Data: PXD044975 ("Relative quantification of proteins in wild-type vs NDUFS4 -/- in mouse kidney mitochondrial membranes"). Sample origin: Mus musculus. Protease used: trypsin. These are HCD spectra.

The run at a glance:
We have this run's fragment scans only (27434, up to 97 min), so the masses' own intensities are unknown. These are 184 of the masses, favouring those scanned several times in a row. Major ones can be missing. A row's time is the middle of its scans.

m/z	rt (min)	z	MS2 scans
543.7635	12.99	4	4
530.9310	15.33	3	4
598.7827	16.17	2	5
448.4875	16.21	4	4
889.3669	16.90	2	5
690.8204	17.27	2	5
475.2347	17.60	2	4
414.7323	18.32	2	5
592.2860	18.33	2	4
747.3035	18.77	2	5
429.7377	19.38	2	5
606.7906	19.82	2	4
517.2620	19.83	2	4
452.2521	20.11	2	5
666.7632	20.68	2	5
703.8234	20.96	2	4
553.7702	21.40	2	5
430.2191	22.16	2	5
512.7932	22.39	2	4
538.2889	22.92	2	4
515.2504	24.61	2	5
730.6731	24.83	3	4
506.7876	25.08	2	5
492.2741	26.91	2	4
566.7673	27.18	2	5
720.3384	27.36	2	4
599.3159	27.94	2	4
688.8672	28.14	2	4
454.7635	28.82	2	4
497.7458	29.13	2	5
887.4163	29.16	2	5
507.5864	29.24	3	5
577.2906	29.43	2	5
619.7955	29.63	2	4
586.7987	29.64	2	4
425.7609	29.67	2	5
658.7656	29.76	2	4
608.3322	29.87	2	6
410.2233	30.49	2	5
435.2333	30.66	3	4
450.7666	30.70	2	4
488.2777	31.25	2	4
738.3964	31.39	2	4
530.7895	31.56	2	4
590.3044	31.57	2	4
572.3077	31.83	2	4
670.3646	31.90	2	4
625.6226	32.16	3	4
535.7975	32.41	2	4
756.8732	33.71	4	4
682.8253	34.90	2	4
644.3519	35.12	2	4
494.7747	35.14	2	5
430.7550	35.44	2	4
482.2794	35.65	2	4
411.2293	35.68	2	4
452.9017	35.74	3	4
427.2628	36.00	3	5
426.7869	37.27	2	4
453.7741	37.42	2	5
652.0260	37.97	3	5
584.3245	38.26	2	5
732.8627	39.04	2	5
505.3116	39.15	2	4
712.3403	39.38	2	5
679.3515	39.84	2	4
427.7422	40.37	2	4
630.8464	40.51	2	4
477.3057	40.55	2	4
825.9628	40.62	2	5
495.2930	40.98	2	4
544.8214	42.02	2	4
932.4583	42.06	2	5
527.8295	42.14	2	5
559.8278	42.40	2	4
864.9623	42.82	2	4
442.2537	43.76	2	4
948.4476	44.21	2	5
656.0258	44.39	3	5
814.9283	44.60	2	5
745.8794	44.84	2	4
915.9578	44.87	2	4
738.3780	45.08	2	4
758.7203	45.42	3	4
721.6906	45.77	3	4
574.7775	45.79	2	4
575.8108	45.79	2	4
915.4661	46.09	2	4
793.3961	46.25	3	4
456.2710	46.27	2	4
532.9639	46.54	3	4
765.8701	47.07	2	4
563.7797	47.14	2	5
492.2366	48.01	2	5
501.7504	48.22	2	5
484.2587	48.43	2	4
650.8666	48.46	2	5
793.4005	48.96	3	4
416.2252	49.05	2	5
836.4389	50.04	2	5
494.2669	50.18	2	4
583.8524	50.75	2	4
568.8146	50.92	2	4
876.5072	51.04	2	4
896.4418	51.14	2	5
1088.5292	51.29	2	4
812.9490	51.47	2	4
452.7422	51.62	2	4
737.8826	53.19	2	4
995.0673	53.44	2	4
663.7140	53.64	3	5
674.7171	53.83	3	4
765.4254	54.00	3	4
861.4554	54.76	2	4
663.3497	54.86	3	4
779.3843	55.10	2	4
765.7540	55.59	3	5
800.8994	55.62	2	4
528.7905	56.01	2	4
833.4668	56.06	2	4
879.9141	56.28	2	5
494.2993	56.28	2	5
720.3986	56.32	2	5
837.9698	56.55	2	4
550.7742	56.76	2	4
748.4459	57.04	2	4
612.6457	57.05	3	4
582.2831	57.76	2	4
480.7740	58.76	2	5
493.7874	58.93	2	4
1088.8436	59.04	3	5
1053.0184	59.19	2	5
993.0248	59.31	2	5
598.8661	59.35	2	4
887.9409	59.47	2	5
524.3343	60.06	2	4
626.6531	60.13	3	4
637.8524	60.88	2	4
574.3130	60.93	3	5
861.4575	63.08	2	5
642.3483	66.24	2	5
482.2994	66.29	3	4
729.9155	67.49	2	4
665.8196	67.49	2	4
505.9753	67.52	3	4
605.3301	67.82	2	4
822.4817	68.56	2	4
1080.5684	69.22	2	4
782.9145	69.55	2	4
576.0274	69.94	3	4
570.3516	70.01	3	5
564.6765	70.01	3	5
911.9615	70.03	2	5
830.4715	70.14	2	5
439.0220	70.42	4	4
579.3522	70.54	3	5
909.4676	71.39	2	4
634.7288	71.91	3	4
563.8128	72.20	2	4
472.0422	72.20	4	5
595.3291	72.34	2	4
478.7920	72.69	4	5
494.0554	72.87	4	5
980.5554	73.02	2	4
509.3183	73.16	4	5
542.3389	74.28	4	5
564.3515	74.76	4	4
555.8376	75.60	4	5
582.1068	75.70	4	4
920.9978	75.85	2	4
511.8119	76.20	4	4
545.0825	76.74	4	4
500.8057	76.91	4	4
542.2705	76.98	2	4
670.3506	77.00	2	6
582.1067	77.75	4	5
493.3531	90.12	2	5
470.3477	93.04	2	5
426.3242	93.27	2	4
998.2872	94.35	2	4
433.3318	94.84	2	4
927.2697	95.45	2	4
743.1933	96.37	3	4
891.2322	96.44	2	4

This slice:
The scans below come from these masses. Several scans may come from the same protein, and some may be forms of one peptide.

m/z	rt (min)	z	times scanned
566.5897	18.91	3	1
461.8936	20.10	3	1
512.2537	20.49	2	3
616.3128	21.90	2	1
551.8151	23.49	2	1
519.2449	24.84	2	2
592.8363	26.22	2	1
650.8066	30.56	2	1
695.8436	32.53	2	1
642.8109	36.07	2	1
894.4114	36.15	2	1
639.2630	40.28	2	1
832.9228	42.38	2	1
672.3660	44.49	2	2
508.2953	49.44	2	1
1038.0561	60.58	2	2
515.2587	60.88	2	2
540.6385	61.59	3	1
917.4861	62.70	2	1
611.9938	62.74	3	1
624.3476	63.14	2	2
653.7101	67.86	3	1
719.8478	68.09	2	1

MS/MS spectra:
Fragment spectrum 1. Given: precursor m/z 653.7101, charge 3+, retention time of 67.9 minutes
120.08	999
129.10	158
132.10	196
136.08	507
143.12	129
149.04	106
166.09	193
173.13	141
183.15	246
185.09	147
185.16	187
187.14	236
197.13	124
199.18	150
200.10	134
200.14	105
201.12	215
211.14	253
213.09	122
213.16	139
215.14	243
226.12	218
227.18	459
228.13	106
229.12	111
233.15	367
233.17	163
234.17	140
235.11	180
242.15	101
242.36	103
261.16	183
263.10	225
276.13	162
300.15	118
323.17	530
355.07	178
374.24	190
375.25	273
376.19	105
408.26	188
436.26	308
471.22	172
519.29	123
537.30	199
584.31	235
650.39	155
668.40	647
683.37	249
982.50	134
Assignments:
- 132.10: y1
- 185.16: a2
- 213.16: b2
- 215.14: y2-H2O
- 233.15: y2
- 300.15: LAD internal
- 323.17: PPQ internal
- 436.26: PPQL internal
- 471.22: VNQE internal
- 537.30: PPQLT internal
- 584.31: b5
- 650.39: y6-H2O
- 668.40: y6
- 683.37: b6
- 982.50: b9
Peptide call: LVNQEVLADPLVPPQLTI (0.90)
From: NADH-ubiquinone oxidoreductase 75 kDa subunit, mitochondrial (Ndufs1, Q91VD9)

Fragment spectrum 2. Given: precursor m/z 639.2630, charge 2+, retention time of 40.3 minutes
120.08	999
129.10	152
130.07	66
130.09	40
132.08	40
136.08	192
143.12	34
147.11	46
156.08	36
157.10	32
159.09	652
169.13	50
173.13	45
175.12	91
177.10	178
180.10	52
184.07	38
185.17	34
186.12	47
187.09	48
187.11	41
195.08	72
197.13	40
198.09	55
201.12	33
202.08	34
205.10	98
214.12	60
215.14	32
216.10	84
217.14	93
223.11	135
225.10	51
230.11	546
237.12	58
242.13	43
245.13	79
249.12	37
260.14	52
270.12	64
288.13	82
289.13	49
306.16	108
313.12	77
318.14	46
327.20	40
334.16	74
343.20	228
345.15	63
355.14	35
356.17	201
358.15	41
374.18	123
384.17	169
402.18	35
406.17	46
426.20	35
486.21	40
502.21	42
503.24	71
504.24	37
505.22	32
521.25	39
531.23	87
Assignments: none
Peptide call: no confident match

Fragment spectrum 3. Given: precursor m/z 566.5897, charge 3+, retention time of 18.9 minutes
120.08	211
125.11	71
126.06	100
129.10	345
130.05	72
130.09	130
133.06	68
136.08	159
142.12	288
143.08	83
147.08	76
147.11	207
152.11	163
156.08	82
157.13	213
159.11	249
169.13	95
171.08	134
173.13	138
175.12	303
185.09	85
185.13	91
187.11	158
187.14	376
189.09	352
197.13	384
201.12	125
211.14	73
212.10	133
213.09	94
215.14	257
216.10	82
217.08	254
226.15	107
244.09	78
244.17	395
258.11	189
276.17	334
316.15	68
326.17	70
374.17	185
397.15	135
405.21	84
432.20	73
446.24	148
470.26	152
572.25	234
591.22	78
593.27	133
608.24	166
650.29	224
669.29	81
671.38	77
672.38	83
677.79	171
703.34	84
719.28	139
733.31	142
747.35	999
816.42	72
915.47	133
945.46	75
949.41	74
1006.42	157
Assignments:
- 175.12: y1
- 187.14: a2
- 197.13: b2-H2O
- 212.10: PGG internal
- 215.14: b2
- 276.17: y2
- 326.17: b3-H2O
- 374.17: y7++
- 397.15: HGSD internal
- 405.21: y3
- 572.25: y11++
- 593.27: y5
- 608.24: PNHGSD internal
- 650.29: y6
- 669.29: y13-NH3++
- 677.79: y13++
- 733.31: y14-H2O++
- 747.35: y7
- 949.41: y9
- 1006.42: y10
Peptide call: LTEPNHGSDPGGMETR (0.99)
From: Glutaryl-CoA dehydrogenase, mitochondrial (Gcdh, Q60759)

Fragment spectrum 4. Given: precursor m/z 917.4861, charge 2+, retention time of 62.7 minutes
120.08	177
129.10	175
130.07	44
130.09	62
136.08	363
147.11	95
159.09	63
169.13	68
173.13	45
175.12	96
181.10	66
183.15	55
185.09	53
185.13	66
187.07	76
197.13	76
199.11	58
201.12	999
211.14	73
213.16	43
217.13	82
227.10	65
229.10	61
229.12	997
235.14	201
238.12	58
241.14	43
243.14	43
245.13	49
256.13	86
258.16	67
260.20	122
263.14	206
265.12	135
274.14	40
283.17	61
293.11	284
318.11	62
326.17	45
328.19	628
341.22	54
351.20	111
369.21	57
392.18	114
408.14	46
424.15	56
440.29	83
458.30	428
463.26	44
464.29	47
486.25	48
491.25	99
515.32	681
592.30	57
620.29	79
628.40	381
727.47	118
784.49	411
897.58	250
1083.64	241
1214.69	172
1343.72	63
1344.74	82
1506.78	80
Assignments:
- 129.10: y1-H2O
- 130.09: y1-NH3
- 136.08: imm(Y)
- 147.11: y1
- 181.10: PT-H2O internal
- 187.07: GE internal
- 199.11: PT internal
- 201.12: a2
- 213.16: IV internal
- 229.12: b2
- 235.14: VY-CO internal
- 238.12: GPT-H2O internal
- 243.14: EL internal
- 256.13: GPT internal
- 260.20: y2
- 263.14: VY internal
- 265.12: YE-CO internal
- 293.11: YE internal
- 318.11: EMG internal
- 328.19: b3
- 369.21: LGPT internal
- 392.18: VYE internal
- 424.15: YEM internal
- 440.29: y4-H2O
- 458.30: y4
- 463.26: a4
- 491.25: b4
- 515.32: y5
- 592.30: a5
- 620.29: b5
- 628.40: y6
- 727.47: y7
- 784.49: y8
- 897.58: y9
- 1083.64: y11
- 1214.69: y12
- 1343.72: y13
- 1344.74: y13 isotope
- 1506.78: y14
Peptide call: DIVYEMGELGVLGPTIK (0.99)
From: Glutaryl-CoA dehydrogenase, mitochondrial (Gcdh, Q60759)

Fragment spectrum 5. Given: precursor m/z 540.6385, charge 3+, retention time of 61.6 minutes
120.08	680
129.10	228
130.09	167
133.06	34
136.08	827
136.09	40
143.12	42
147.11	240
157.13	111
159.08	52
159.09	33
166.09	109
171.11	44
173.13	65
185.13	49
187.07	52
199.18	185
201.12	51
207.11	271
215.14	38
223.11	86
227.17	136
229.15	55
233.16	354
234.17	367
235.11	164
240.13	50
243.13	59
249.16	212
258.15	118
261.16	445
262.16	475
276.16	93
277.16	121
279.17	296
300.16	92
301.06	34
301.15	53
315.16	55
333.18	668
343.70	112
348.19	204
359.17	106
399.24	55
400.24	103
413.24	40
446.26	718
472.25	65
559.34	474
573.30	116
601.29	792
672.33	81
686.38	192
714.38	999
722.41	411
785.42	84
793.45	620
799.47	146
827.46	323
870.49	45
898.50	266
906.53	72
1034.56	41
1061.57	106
Assignments:
- 129.10: y1-H2O
- 130.09: y1-NH3
- 136.08: imm(Y)
- 143.12: LG-CO internal
- 147.11: y1
- 157.13: LA-CO internal
- 159.08: GE-CO internal
- 171.11: LG internal
- 185.13: LA internal
- 187.07: GE internal
- 199.18: LL-CO internal
- 207.11: AY-CO internal
- 215.14: LE-CO internal
- 227.17: LL internal
- 235.11: AY internal
- 243.13: LE internal
- 249.16: YL-CO internal
- 258.15: y2-H2O
- 276.16: y2
- 277.16: YL internal
- 300.16: LGE internal
- 301.15: b5++
- 315.16: y3-H2O
- 333.18: y3
- 348.19: LAY internal
- 359.17: b3
- 399.24: RLE internal
- 413.24: LLGE internal
- 446.26: y4
- 472.25: b4
- 559.34: y5
- 573.30: a5
- 601.29: b5
- 686.38: a6
- 714.38: b6
- 722.41: y6
- 793.45: y7
- 799.47: a7
- 827.46: b7
- 898.50: b8
- 906.53: y8
- 1061.57: b9
Peptide call: SDRLELLAYLLGEK (0.99)
From: Glutathione S-transferase kappa 1 (Gstk1, Q9DCM2)

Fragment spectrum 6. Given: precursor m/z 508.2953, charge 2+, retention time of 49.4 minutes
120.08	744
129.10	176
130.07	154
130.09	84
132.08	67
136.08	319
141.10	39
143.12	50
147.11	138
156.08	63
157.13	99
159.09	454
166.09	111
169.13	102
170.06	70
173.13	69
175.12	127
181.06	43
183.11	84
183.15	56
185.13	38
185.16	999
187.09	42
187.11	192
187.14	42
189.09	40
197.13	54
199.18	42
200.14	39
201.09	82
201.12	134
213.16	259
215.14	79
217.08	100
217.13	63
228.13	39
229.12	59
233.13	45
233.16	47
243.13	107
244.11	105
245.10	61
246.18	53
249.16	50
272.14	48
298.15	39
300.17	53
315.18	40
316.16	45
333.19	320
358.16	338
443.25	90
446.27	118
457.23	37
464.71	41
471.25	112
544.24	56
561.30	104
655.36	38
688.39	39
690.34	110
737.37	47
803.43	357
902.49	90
Assignments:
- 129.10: y1-H2O
- 130.09: y1-NH3
- 147.11: y1
- 159.09: imm(W)
- 185.16: a2
- 213.16: b2
- 315.18: y2-H2O
- 316.16: y2-NH3
- 333.19: y2
- 358.16: IED internal
- 446.27: y3
- 457.23: VIED internal
- 471.25: IEDL internal
- 544.24: EDLW internal
- 561.30: y4
- 690.34: y5
- 803.43: y6
- 902.49: y7
Peptide call: IVIEDLWK (0.99)
From: MICOS complex subunit Mic26 (Apoo, Q9DCZ4)

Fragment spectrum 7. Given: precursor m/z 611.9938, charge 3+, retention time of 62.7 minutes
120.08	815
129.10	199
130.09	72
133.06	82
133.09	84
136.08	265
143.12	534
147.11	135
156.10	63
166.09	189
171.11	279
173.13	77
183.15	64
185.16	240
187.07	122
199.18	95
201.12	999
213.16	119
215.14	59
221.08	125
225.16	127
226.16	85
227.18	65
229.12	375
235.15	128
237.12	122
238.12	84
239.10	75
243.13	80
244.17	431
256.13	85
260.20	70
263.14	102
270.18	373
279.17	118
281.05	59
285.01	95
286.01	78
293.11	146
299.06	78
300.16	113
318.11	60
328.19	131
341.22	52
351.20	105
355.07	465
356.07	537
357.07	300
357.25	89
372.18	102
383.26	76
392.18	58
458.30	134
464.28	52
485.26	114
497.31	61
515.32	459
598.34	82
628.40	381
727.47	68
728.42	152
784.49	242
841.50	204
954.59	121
The same neutral mass as scan 4, in a different charge state and at about the same time. The peaks in common include that scan's b3, y1, y2, y4, y5, y6, y7 and y8.
Assignments:
- 129.10: y1-H2O
- 130.09: y1-NH3
- 136.08: imm(Y)
- 147.11: y1
- 201.12: a2
- 229.12: b2
- 238.12: GPT-H2O internal
- 256.13: GPT internal
- 260.20: y2
- 300.16: GEL internal
- 318.11: EMG internal
- 328.19: b3
- 392.18: VYE internal
- 458.30: y4
- 497.31: y5-H2O
- 515.32: y5
- 628.40: y6
- 727.47: y7
- 784.49: y8
Peptide call: DIVYEMGELGVLGPTIK (0.99)
From: Glutaryl-CoA dehydrogenase, mitochondrial (Gcdh, Q60759)
Likely interfering peptide: GIVLLEELLPK, 2+, precursor 612.38. Ions: b2 171.11, y2 244.17, b3 270.18, y3 357.25, b4 383.26, y6 728.42, y7 841.50, y8 954.59

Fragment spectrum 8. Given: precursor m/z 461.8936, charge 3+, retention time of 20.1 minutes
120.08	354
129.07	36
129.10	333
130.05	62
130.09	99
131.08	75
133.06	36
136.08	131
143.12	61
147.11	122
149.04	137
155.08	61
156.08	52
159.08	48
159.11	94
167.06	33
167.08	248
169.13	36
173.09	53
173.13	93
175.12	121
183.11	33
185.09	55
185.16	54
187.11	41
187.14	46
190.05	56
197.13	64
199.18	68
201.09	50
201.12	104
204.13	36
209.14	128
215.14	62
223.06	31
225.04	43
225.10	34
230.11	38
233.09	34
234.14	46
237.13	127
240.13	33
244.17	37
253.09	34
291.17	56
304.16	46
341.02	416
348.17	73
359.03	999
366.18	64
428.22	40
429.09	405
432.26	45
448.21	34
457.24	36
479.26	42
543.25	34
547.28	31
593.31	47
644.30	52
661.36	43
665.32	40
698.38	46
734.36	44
Assignments:
- 120.08: imm(F)
- 129.10: y1-H2O
- 130.09: y1-NH3
- 147.11: y1
- 187.11: y2-NH3
- 204.13: y2
- 209.14: a2
- 237.13: b2
- 240.13: b4++
- 291.17: y3
- 348.17: b3-H2O
- 366.18: b3
- 428.22: y4
- 479.26: b4
- 543.25: y5
- 593.31: b5
- 644.30: y6
Peptide call: HVELNFTDHSGK (0.99)
From: Sodium-coupled monocarboxylate transporter 1 (Slc5a8, Q8BYF6)

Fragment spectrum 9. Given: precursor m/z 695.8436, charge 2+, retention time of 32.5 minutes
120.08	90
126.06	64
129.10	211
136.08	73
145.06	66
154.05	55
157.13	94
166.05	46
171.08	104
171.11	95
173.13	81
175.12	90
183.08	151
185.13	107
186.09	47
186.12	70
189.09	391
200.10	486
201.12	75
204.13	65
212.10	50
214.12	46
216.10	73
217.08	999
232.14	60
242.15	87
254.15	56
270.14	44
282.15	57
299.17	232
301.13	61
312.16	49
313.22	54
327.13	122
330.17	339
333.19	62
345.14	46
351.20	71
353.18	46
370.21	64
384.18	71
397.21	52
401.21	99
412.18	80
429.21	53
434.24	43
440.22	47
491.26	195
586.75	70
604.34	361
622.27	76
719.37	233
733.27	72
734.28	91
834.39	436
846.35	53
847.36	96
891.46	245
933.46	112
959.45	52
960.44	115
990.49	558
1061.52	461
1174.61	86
Assignments:
- 157.13: IA-CO internal
- 171.11: LG internal
- 175.12: y1
- 185.13: IA internal
- 189.09: a2
- 217.08: b2
- 232.14: y2
- 242.15: IAG internal
- 312.16: b3-H2O
- 330.17: b3
- 333.19: y3
- 401.21: b4
- 434.24: y4
- 440.22: b5-H2O
- 491.26: y5
- 604.34: y6
- 719.37: y7
- 834.39: y8
- 933.46: y9
- 990.49: y10
- 1061.52: y11
- 1174.61: y12
Peptide call: SEIAGVDDLGTTGR (0.99)
From: NADH-ubiquinone oxidoreductase 75 kDa subunit, mitochondrial (Ndufs1, Q91VD9)

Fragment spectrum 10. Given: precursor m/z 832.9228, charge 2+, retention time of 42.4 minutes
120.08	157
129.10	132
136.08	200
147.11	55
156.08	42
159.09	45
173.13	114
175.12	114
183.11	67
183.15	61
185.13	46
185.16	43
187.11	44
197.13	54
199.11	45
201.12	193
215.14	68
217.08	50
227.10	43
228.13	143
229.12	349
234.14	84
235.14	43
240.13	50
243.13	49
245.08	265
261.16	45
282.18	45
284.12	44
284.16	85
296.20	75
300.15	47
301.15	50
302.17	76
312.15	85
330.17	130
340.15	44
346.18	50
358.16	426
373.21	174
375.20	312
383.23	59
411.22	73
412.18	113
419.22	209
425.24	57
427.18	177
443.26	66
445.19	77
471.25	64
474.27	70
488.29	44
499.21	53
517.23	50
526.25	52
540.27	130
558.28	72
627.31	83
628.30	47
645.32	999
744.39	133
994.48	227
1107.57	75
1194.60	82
Assignments:
- 129.10: y1-H2O
- 136.08: imm(Y)
- 147.11: y1
- 187.11: SV internal
- 197.13: VP internal
- 199.11: PE-CO internal
- 201.12: a2
- 215.14: EL-CO internal
- 217.08: DE-CO internal
- 227.10: PE internal
- 229.12: b2
- 234.14: y2
- 243.13: EL internal
- 245.08: DE internal
- 284.12: PEG internal
- 284.16: SVP internal
- 330.17: a3
- 340.15: b3-H2O
- 358.16: b3
- 412.18: PEGQ internal
- 419.22: y4
- 445.19: DELS internal
- 471.25: b4
- 499.21: PEGQS internal
- 540.27: b5-H2O
- 558.28: b5
- 627.31: y6-H2O
- 645.32: y6
- 744.39: y7
- 994.48: y9
- 1107.57: y10
- 1194.60: y11
Peptide call: IDELSLYSVPEGQSK (0.99)
From: MICOS complex subunit Mic26 (Apoo, Q9DCZ4)

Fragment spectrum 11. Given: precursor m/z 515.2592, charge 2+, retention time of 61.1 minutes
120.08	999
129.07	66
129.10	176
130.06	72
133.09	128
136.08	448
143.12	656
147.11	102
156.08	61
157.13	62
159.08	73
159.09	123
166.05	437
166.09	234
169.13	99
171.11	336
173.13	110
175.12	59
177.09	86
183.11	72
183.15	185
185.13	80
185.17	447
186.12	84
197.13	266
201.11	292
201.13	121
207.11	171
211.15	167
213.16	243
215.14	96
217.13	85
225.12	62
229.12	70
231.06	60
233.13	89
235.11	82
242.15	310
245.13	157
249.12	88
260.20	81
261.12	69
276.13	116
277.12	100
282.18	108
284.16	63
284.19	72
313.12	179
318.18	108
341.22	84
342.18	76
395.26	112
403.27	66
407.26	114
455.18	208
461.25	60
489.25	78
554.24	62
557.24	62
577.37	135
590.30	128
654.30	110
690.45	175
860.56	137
Assignments:
- 120.08: imm(F)
- 136.08: imm(Y)
- 166.05: y1
- 185.17: a2
- 213.16: b2
- 249.12: y2-CH4SO
- 313.12: y2
- 342.18: PPF internal
- 489.25: PPFF internal
- 557.24: y4
- 590.30: y5-CH4SO
- 654.30: y5
Peptide call: LVYPPFFM(+15.99) (0.75)
From: MICOS complex subunit Mic26 (Apoo, Q9DCZ4), if the peptide is right

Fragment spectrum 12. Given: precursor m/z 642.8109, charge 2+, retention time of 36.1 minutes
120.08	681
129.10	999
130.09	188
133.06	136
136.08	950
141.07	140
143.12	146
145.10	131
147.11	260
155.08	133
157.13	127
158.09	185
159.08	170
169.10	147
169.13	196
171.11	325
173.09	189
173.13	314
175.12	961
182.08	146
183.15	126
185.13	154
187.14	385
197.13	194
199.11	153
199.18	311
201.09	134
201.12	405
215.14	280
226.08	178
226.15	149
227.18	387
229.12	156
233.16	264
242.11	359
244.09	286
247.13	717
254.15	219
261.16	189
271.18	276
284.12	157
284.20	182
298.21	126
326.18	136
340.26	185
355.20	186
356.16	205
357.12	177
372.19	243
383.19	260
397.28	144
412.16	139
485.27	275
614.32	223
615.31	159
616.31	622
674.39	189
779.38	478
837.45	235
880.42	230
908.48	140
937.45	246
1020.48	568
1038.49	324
Assignments:
- 136.08: imm(Y)
- 169.10: b2-NH3
- 229.12: y2-H2O
- 244.09: GAD internal
- 247.13: y2
- 372.19: b4
- 485.27: b5
- 616.31: b6
- 779.38: b7
- 880.42: b8
- 937.45: b9
- 1020.48: b10-H2O
- 1038.49: b10
Peptide call: KGADIMYTGTLD (0.99)
From: ADP/ATP translocase 1 (Slc25a4, P48962)

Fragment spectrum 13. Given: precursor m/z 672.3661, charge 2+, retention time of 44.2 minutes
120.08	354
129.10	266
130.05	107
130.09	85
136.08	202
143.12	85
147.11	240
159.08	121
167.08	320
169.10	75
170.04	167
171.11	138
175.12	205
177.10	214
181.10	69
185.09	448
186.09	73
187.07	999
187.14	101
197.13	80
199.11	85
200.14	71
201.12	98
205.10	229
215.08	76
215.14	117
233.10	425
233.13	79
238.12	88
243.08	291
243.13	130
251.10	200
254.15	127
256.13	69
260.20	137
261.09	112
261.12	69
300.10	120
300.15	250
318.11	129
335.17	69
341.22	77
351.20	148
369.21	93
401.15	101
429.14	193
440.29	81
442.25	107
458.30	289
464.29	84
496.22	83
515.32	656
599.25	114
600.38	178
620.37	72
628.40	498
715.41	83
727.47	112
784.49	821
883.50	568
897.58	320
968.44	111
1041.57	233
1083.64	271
Relative to scan 4, this peptide measures about 490.24 Da lighter. The peaks in common include scan 4's y2, y4, y5, y6, y7, y8, y9 and y11.
Assignments:
- 129.10: y1-H2O
- 130.09: y1-NH3
- 147.11: y1
- 233.10: a2
- 238.12: GPT-H2O internal
- 243.08: b2-H2O
- 256.13: GPT internal
- 260.20: y2
- 261.09: b2
- 300.10: b3-H2O
- 300.15: GEL internal
- 318.11: b3
- 369.21: LGPT internal
- 429.14: b4-H2O
- 440.29: y4-H2O
- 458.30: y4
- 515.32: y5
- 599.25: b6-H2O
- 628.40: y6
- 727.47: y7
- 784.49: y8
- 897.58: y9
- 1083.64: y11
Peptide call: EMGELGVLGPTIK (0.99)
From: Glutaryl-CoA dehydrogenase, mitochondrial (Gcdh, Q60759)

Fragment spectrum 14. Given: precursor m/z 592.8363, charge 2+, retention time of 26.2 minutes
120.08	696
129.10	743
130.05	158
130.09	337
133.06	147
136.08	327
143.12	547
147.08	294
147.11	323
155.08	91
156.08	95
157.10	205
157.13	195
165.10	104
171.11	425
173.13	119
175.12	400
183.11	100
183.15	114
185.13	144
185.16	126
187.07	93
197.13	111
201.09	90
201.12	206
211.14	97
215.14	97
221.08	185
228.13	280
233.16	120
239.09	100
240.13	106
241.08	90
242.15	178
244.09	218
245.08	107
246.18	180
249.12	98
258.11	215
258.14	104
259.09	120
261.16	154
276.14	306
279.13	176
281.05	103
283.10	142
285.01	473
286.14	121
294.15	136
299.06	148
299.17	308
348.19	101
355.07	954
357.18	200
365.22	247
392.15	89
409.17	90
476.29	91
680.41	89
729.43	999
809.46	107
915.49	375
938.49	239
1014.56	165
Assignments:
- 143.12: a2
- 171.11: b2
- 175.12: y1
- 240.13: GVT-H2O internal
- 258.14: GVT internal
- 286.14: VGE internal
- 365.22: y7++
- 476.29: y4
- 729.43: y7
- 915.49: y9
- 1014.56: y10
Peptide call: AVVGEPGVTVTR (0.75)
From: Transketolase (Tkt, P40142), if the peptide is right

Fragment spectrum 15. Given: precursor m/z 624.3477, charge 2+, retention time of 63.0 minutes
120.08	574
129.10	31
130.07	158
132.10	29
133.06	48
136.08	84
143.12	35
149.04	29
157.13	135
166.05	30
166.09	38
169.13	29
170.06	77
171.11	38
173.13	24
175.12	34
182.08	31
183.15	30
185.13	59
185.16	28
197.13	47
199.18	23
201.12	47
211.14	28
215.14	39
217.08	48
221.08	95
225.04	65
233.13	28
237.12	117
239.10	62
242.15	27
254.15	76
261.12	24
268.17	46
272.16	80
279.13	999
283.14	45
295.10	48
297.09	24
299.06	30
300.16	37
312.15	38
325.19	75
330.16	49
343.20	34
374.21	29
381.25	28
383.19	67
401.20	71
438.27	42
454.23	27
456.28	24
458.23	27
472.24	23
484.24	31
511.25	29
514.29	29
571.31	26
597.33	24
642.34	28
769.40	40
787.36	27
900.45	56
Assignments:
- 136.08: imm(Y)
- 157.13: a2
- 182.08: y1
- 185.13: b2
- 242.15: IAG internal
- 254.15: b3-H2O
- 261.12: y2-H2O
- 272.16: b3
- 279.13: y2
- 312.15: LSE-H2O internal
- 330.16: LSE internal
- 343.20: AGIT internal
- 374.21: y3-H2O
- 383.19: b4-H2O
- 401.20: b4
- 514.29: b5
- 642.34: b7
Peptide call: ALSEIAGITLPY (0.99)
From: NADH-ubiquinone oxidoreductase 75 kDa subunit, mitochondrial (Ndufs1, Q91VD9)

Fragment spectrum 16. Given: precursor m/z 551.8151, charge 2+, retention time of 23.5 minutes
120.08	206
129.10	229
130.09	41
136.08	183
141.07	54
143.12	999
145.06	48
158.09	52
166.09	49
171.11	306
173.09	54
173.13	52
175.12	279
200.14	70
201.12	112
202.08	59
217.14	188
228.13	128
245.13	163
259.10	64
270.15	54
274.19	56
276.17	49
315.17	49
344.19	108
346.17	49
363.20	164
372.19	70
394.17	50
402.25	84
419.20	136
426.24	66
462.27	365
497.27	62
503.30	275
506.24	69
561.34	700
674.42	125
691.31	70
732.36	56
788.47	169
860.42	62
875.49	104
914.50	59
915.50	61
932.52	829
Assignments:
- 143.12: a2
- 145.06: GS internal
- 158.09: y1-NH3
- 171.11: b2
- 175.12: y1
- 200.14: a3
- 202.08: SN internal
- 228.13: b3
- 259.10: GSN internal
- 276.17: y2
- 315.17: b4
- 346.17: y3-NH3
- 363.20: y3
- 372.19: GSNI internal
- 462.27: y4
- 561.34: y5
- 674.42: y6
- 788.47: y7
- 875.49: y8
- 914.50: y9-H2O
- 915.50: y9-NH3
- 932.52: y9
Peptide call: AVGSNIVVSTR (0.99)
From: NADH-ubiquinone oxidoreductase 75 kDa subunit, mitochondrial (Ndufs1, Q91VD9)

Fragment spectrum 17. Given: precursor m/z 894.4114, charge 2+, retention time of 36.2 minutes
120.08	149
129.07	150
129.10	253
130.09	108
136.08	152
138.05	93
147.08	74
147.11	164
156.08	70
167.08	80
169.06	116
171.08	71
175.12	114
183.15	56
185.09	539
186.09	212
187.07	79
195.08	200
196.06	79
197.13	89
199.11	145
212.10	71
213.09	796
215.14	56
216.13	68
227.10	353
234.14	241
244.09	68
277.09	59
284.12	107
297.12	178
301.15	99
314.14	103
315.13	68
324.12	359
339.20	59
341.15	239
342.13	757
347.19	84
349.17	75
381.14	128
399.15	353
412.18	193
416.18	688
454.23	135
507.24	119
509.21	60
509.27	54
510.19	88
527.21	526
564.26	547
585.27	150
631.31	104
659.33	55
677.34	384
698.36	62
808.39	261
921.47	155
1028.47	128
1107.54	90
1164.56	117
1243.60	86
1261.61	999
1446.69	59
Assignments:
- 129.10: y1-H2O
- 130.09: y1-NH3
- 147.11: y1
- 169.06: EG-H2O internal
- 185.09: a2
- 186.09: GQ internal
- 187.07: EG internal
- 195.08: b2-H2O
- 199.11: PE-CO internal
- 212.10: PGG internal
- 213.09: b2
- 216.13: y2-H2O
- 227.10: PE internal
- 234.14: y2
- 244.09: GGE internal
- 284.12: PEG internal
- 297.12: EGQ-H2O internal
- 314.14: a3
- 315.13: EGQ internal
- 324.12: b3-H2O
- 341.15: PGGE internal
- 342.13: b3
- 349.17: y3
- 381.14: b4-H2O
- 399.15: b4
- 412.18: PEGQ internal
- 454.23: PGGEL internal
- 507.24: y5
- 510.19: b5-NH3
- 527.21: b5
- 564.26: y6
- 585.27: PGGELM internal
- 631.31: y13++
- 659.33: y7-H2O
- 677.34: y7
- 808.39: y8
- 921.47: y9
- 1107.54: y11
- 1164.56: y12
- 1243.60: y13-H2O
- 1261.61: y13
- 1446.69: y15
Peptide call: DPEGQPGGELMLGGTDSK (0.99)
From: Cathepsin D (Ctsd, P18242)

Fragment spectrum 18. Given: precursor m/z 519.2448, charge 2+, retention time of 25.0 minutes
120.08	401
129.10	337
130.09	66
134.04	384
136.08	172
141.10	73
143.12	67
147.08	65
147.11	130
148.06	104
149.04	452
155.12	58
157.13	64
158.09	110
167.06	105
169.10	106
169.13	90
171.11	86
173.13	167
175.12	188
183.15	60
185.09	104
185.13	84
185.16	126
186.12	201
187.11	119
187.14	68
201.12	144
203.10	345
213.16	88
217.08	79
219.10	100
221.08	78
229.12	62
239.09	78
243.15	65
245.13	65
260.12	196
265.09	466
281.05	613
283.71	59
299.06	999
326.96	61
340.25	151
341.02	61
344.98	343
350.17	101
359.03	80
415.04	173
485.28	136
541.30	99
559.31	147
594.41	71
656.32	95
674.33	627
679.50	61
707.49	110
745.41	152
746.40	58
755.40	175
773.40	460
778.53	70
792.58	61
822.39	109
Assignments:
- 134.04: y1
- 265.09: y2
- 541.30: b5-H2O
- 559.31: b5
- 656.32: b6-H2O
- 674.33: b6
- 745.41: a7
- 755.40: b7-H2O
- 773.40: b7
Peptide call: KTESIDVMD (0.98)
From: NADH-ubiquinone oxidoreductase 75 kDa subunit, mitochondrial (Ndufs1, Q91VD9)

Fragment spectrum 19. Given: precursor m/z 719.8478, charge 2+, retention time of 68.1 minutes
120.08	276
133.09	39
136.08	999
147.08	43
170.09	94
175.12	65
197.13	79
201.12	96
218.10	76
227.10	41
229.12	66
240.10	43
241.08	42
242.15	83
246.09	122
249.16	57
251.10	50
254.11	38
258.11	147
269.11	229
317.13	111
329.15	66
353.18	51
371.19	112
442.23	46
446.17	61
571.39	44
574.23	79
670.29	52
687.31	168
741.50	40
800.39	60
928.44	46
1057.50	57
Assignments:
- 136.08: imm(Y)
- 218.10: a2
- 240.10: EQ-H2O internal
- 242.15: QI internal
- 246.09: b2
- 251.10: y2-H2O
- 258.11: EQ internal
- 269.11: y2
- 317.13: b3
- 329.15: AEQ internal
- 353.18: EQI-H2O internal
- 371.19: EQI internal
- 442.23: AEQI internal
- 446.17: b4
- 574.23: b5
- 670.29: b6-NH3
- 687.31: b6
- 800.39: b7
- 1057.50: b9
Peptide call: NMAEQIIQEIYS (0.99)
From: Transketolase (Tkt, P40142)

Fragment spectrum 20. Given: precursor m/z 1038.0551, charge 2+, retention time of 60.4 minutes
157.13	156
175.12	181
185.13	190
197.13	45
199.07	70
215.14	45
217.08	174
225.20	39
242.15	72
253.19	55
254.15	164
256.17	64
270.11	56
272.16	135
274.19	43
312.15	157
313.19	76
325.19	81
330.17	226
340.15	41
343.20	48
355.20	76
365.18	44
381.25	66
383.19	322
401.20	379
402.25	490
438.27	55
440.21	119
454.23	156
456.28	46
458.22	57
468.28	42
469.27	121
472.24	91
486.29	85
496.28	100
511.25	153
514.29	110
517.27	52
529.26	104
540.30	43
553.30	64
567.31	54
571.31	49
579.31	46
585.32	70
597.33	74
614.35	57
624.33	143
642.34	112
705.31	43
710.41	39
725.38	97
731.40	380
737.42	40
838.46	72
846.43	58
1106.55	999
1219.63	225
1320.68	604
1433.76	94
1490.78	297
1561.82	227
Against scan 15, the neutral mass is about 827.41 Da heavier. The peaks in common include scan 15's b2, b3, b4, b5 and b7. Moved by the same mass: that scan's y2 to 1106.55 (y9 here).
Assignments:
- 157.13: a2
- 175.12: y1
- 185.13: b2
- 197.13: IT-H2O internal
- 199.07: SE-H2O internal
- 215.14: IT internal
- 217.08: SE internal
- 242.15: IAG internal
- 254.15: b3-H2O
- 272.16: b3
- 274.19: y2
- 312.15: LSE-H2O internal
- 330.17: LSE internal
- 343.20: AGIT internal
- 383.19: b4-H2O
- 401.20: b4
- 402.25: y3
- 458.22: TLDQ internal
- 486.29: a5
- 496.28: b5-H2O
- 514.29: b5
- 517.27: y4
- 567.31: b6-H2O
- 585.32: b6
- 614.35: a7
- 624.33: b7-H2O
- 642.34: b7
- 705.31: PYDTLD internal
- 731.40: y6
- 737.42: b8-H2O
- 838.46: b9-H2O
- 846.43: y7
- 1106.55: y9
- 1219.63: y10
- 1320.68: y11
- 1433.76: y12
- 1490.78: y13
- 1561.82: y14
Peptide call: ALSEIAGITLPYDTLDQVR (0.99)
From: NADH-ubiquinone oxidoreductase 75 kDa subunit, mitochondrial (Ndufs1, Q91VD9)

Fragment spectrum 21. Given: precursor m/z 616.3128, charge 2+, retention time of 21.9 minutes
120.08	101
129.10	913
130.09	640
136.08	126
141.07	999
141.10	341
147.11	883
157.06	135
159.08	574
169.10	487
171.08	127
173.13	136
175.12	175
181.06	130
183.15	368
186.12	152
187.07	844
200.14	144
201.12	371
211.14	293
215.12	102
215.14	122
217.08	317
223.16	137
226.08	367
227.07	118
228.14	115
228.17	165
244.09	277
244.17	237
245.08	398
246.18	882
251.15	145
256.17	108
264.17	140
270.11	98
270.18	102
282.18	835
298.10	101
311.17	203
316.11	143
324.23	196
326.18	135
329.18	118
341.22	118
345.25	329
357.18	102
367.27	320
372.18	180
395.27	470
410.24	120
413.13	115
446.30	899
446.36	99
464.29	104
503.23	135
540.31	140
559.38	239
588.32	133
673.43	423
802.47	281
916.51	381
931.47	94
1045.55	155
Assignments:
- 129.10: y1-H2O
- 130.09: y1-NH3
- 147.11: y1
- 159.08: a2
- 187.07: b2
- 228.17: y2-H2O
- 246.18: y2
- 298.10: b3-H2O
- 311.17: NIT-H2O internal
- 316.11: b3
- 329.18: NIT internal
- 345.25: y3
- 357.18: ENI internal
- 413.13: b4-NH3
- 446.30: y4
- 559.38: y5
- 673.43: y6
- 802.47: y7
- 916.51: y8
- 1045.55: y9
Peptide call: ADENENITVVK (0.99)
From: MICOS complex subunit Mic19 (Chchd3, Q9CRB9)

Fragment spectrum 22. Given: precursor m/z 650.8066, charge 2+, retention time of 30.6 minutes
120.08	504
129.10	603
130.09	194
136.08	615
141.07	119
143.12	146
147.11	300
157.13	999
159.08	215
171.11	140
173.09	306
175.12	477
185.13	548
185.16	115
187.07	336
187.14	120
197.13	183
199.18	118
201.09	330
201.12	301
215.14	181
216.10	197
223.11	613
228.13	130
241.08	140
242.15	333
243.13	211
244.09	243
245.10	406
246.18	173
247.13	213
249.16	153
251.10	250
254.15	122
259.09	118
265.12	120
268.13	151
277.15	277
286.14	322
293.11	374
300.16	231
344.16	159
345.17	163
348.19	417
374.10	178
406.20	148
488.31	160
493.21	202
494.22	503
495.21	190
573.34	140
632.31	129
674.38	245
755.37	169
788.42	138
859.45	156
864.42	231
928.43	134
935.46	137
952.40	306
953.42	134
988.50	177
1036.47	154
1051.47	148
Assignments: none
Peptide call: no reliable match

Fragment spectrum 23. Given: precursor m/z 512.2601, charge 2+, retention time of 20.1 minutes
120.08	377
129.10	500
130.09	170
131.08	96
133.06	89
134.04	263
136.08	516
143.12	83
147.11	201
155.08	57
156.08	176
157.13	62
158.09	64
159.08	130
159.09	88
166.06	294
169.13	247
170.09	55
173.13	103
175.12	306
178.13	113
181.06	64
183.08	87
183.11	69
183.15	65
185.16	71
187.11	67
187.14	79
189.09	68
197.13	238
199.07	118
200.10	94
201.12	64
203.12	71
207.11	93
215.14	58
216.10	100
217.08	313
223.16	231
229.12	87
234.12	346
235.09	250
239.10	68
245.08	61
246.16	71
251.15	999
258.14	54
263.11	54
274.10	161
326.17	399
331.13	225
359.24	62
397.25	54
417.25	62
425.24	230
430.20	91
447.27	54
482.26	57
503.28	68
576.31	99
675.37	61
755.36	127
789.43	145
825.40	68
Assignments:
- 134.04: y1
- 216.10: GGT internal
- 217.08: y2-H2O
- 223.16: a2
- 235.09: y2
- 251.15: b2
- 274.10: y3-H2O
- 326.17: PVE internal
- 331.13: y4-H2O
- 425.24: PVEV internal
- 430.20: y5-H2O
- 447.27: b4
- 482.26: PVEVG internal
- 576.31: b5
- 755.36: y8-H2O
- 789.43: b8
Peptide call: LHPVEVGGTD (0.99)
From: Sodium-coupled monocarboxylate transporter 1 (Slc5a8, Q8BYF6)

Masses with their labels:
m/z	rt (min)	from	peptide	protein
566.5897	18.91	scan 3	LTEPNHGSDPGGMETR	Gcdh
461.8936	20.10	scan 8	HVELNFTDHSGK	Slc5a8
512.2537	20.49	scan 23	LHPVEVGGTD	Slc5a8
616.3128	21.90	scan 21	ADENENITVVK	Chchd3
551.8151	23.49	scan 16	AVGSNIVVSTR	Ndufs1
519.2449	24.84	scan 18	KTESIDVMD	Ndufs1
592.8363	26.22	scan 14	AVVGEPGVTVTR (uncertain)	Tkt, if the peptide is right
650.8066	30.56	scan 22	unassigned	-
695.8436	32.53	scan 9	SEIAGVDDLGTTGR	Ndufs1
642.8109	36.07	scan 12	KGADIMYTGTLD	Slc25a4
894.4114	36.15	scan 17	DPEGQPGGELMLGGTDSK	Ctsd
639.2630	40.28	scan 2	unassigned	-
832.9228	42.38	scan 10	IDELSLYSVPEGQSK	Apoo
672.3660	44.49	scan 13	EMGELGVLGPTIK	Gcdh
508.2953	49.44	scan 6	IVIEDLWK	Apoo
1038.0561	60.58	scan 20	ALSEIAGITLPYDTLDQVR	Ndufs1
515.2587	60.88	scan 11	LVYPPFFM(+15.99) (uncertain)	Apoo, if the peptide is right
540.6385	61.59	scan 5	SDRLELLAYLLGEK	Gstk1
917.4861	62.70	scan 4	DIVYEMGELGVLGPTIK	Gcdh
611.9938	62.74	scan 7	DIVYEMGELGVLGPTIK	Gcdh
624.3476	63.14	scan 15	ALSEIAGITLPY	Ndufs1
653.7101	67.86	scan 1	LVNQEVLADPLVPPQLTI	Ndufs1
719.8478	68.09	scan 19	NMAEQIIQEIYS	Tkt

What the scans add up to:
- Scans 1, 9, 15, 16, 18 and 20: 6 peptides of NADH-ubiquinone oxidoreductase 75 kDa subunit, mitochondrial (Ndufs1, Q91VD9). These scans cover residues 187-200, 247-266, 625-643 and 674-691 of its 727 residues.
- Scans 3, 4, 7 and 13: 3 peptides of Glutaryl-CoA dehydrogenase, mitochondrial (Gcdh, Q60759). These scans cover residues 95-111 and 179-194 of its 438 residues.
- Scans 6 and 10: 2 peptides of MICOS complex subunit Mic26 (Apoo, Q9DCZ4). These scans cover residues 37-51 and 175-182 of its 198 residues. Scan 11 may belong here too.
- Scans 8 and 23: 2 peptides of Sodium-coupled monocarboxylate transporter 1 (Slc5a8, Q8BYF6). These scans cover residues 579-588 and 594-605 of its 611 residues.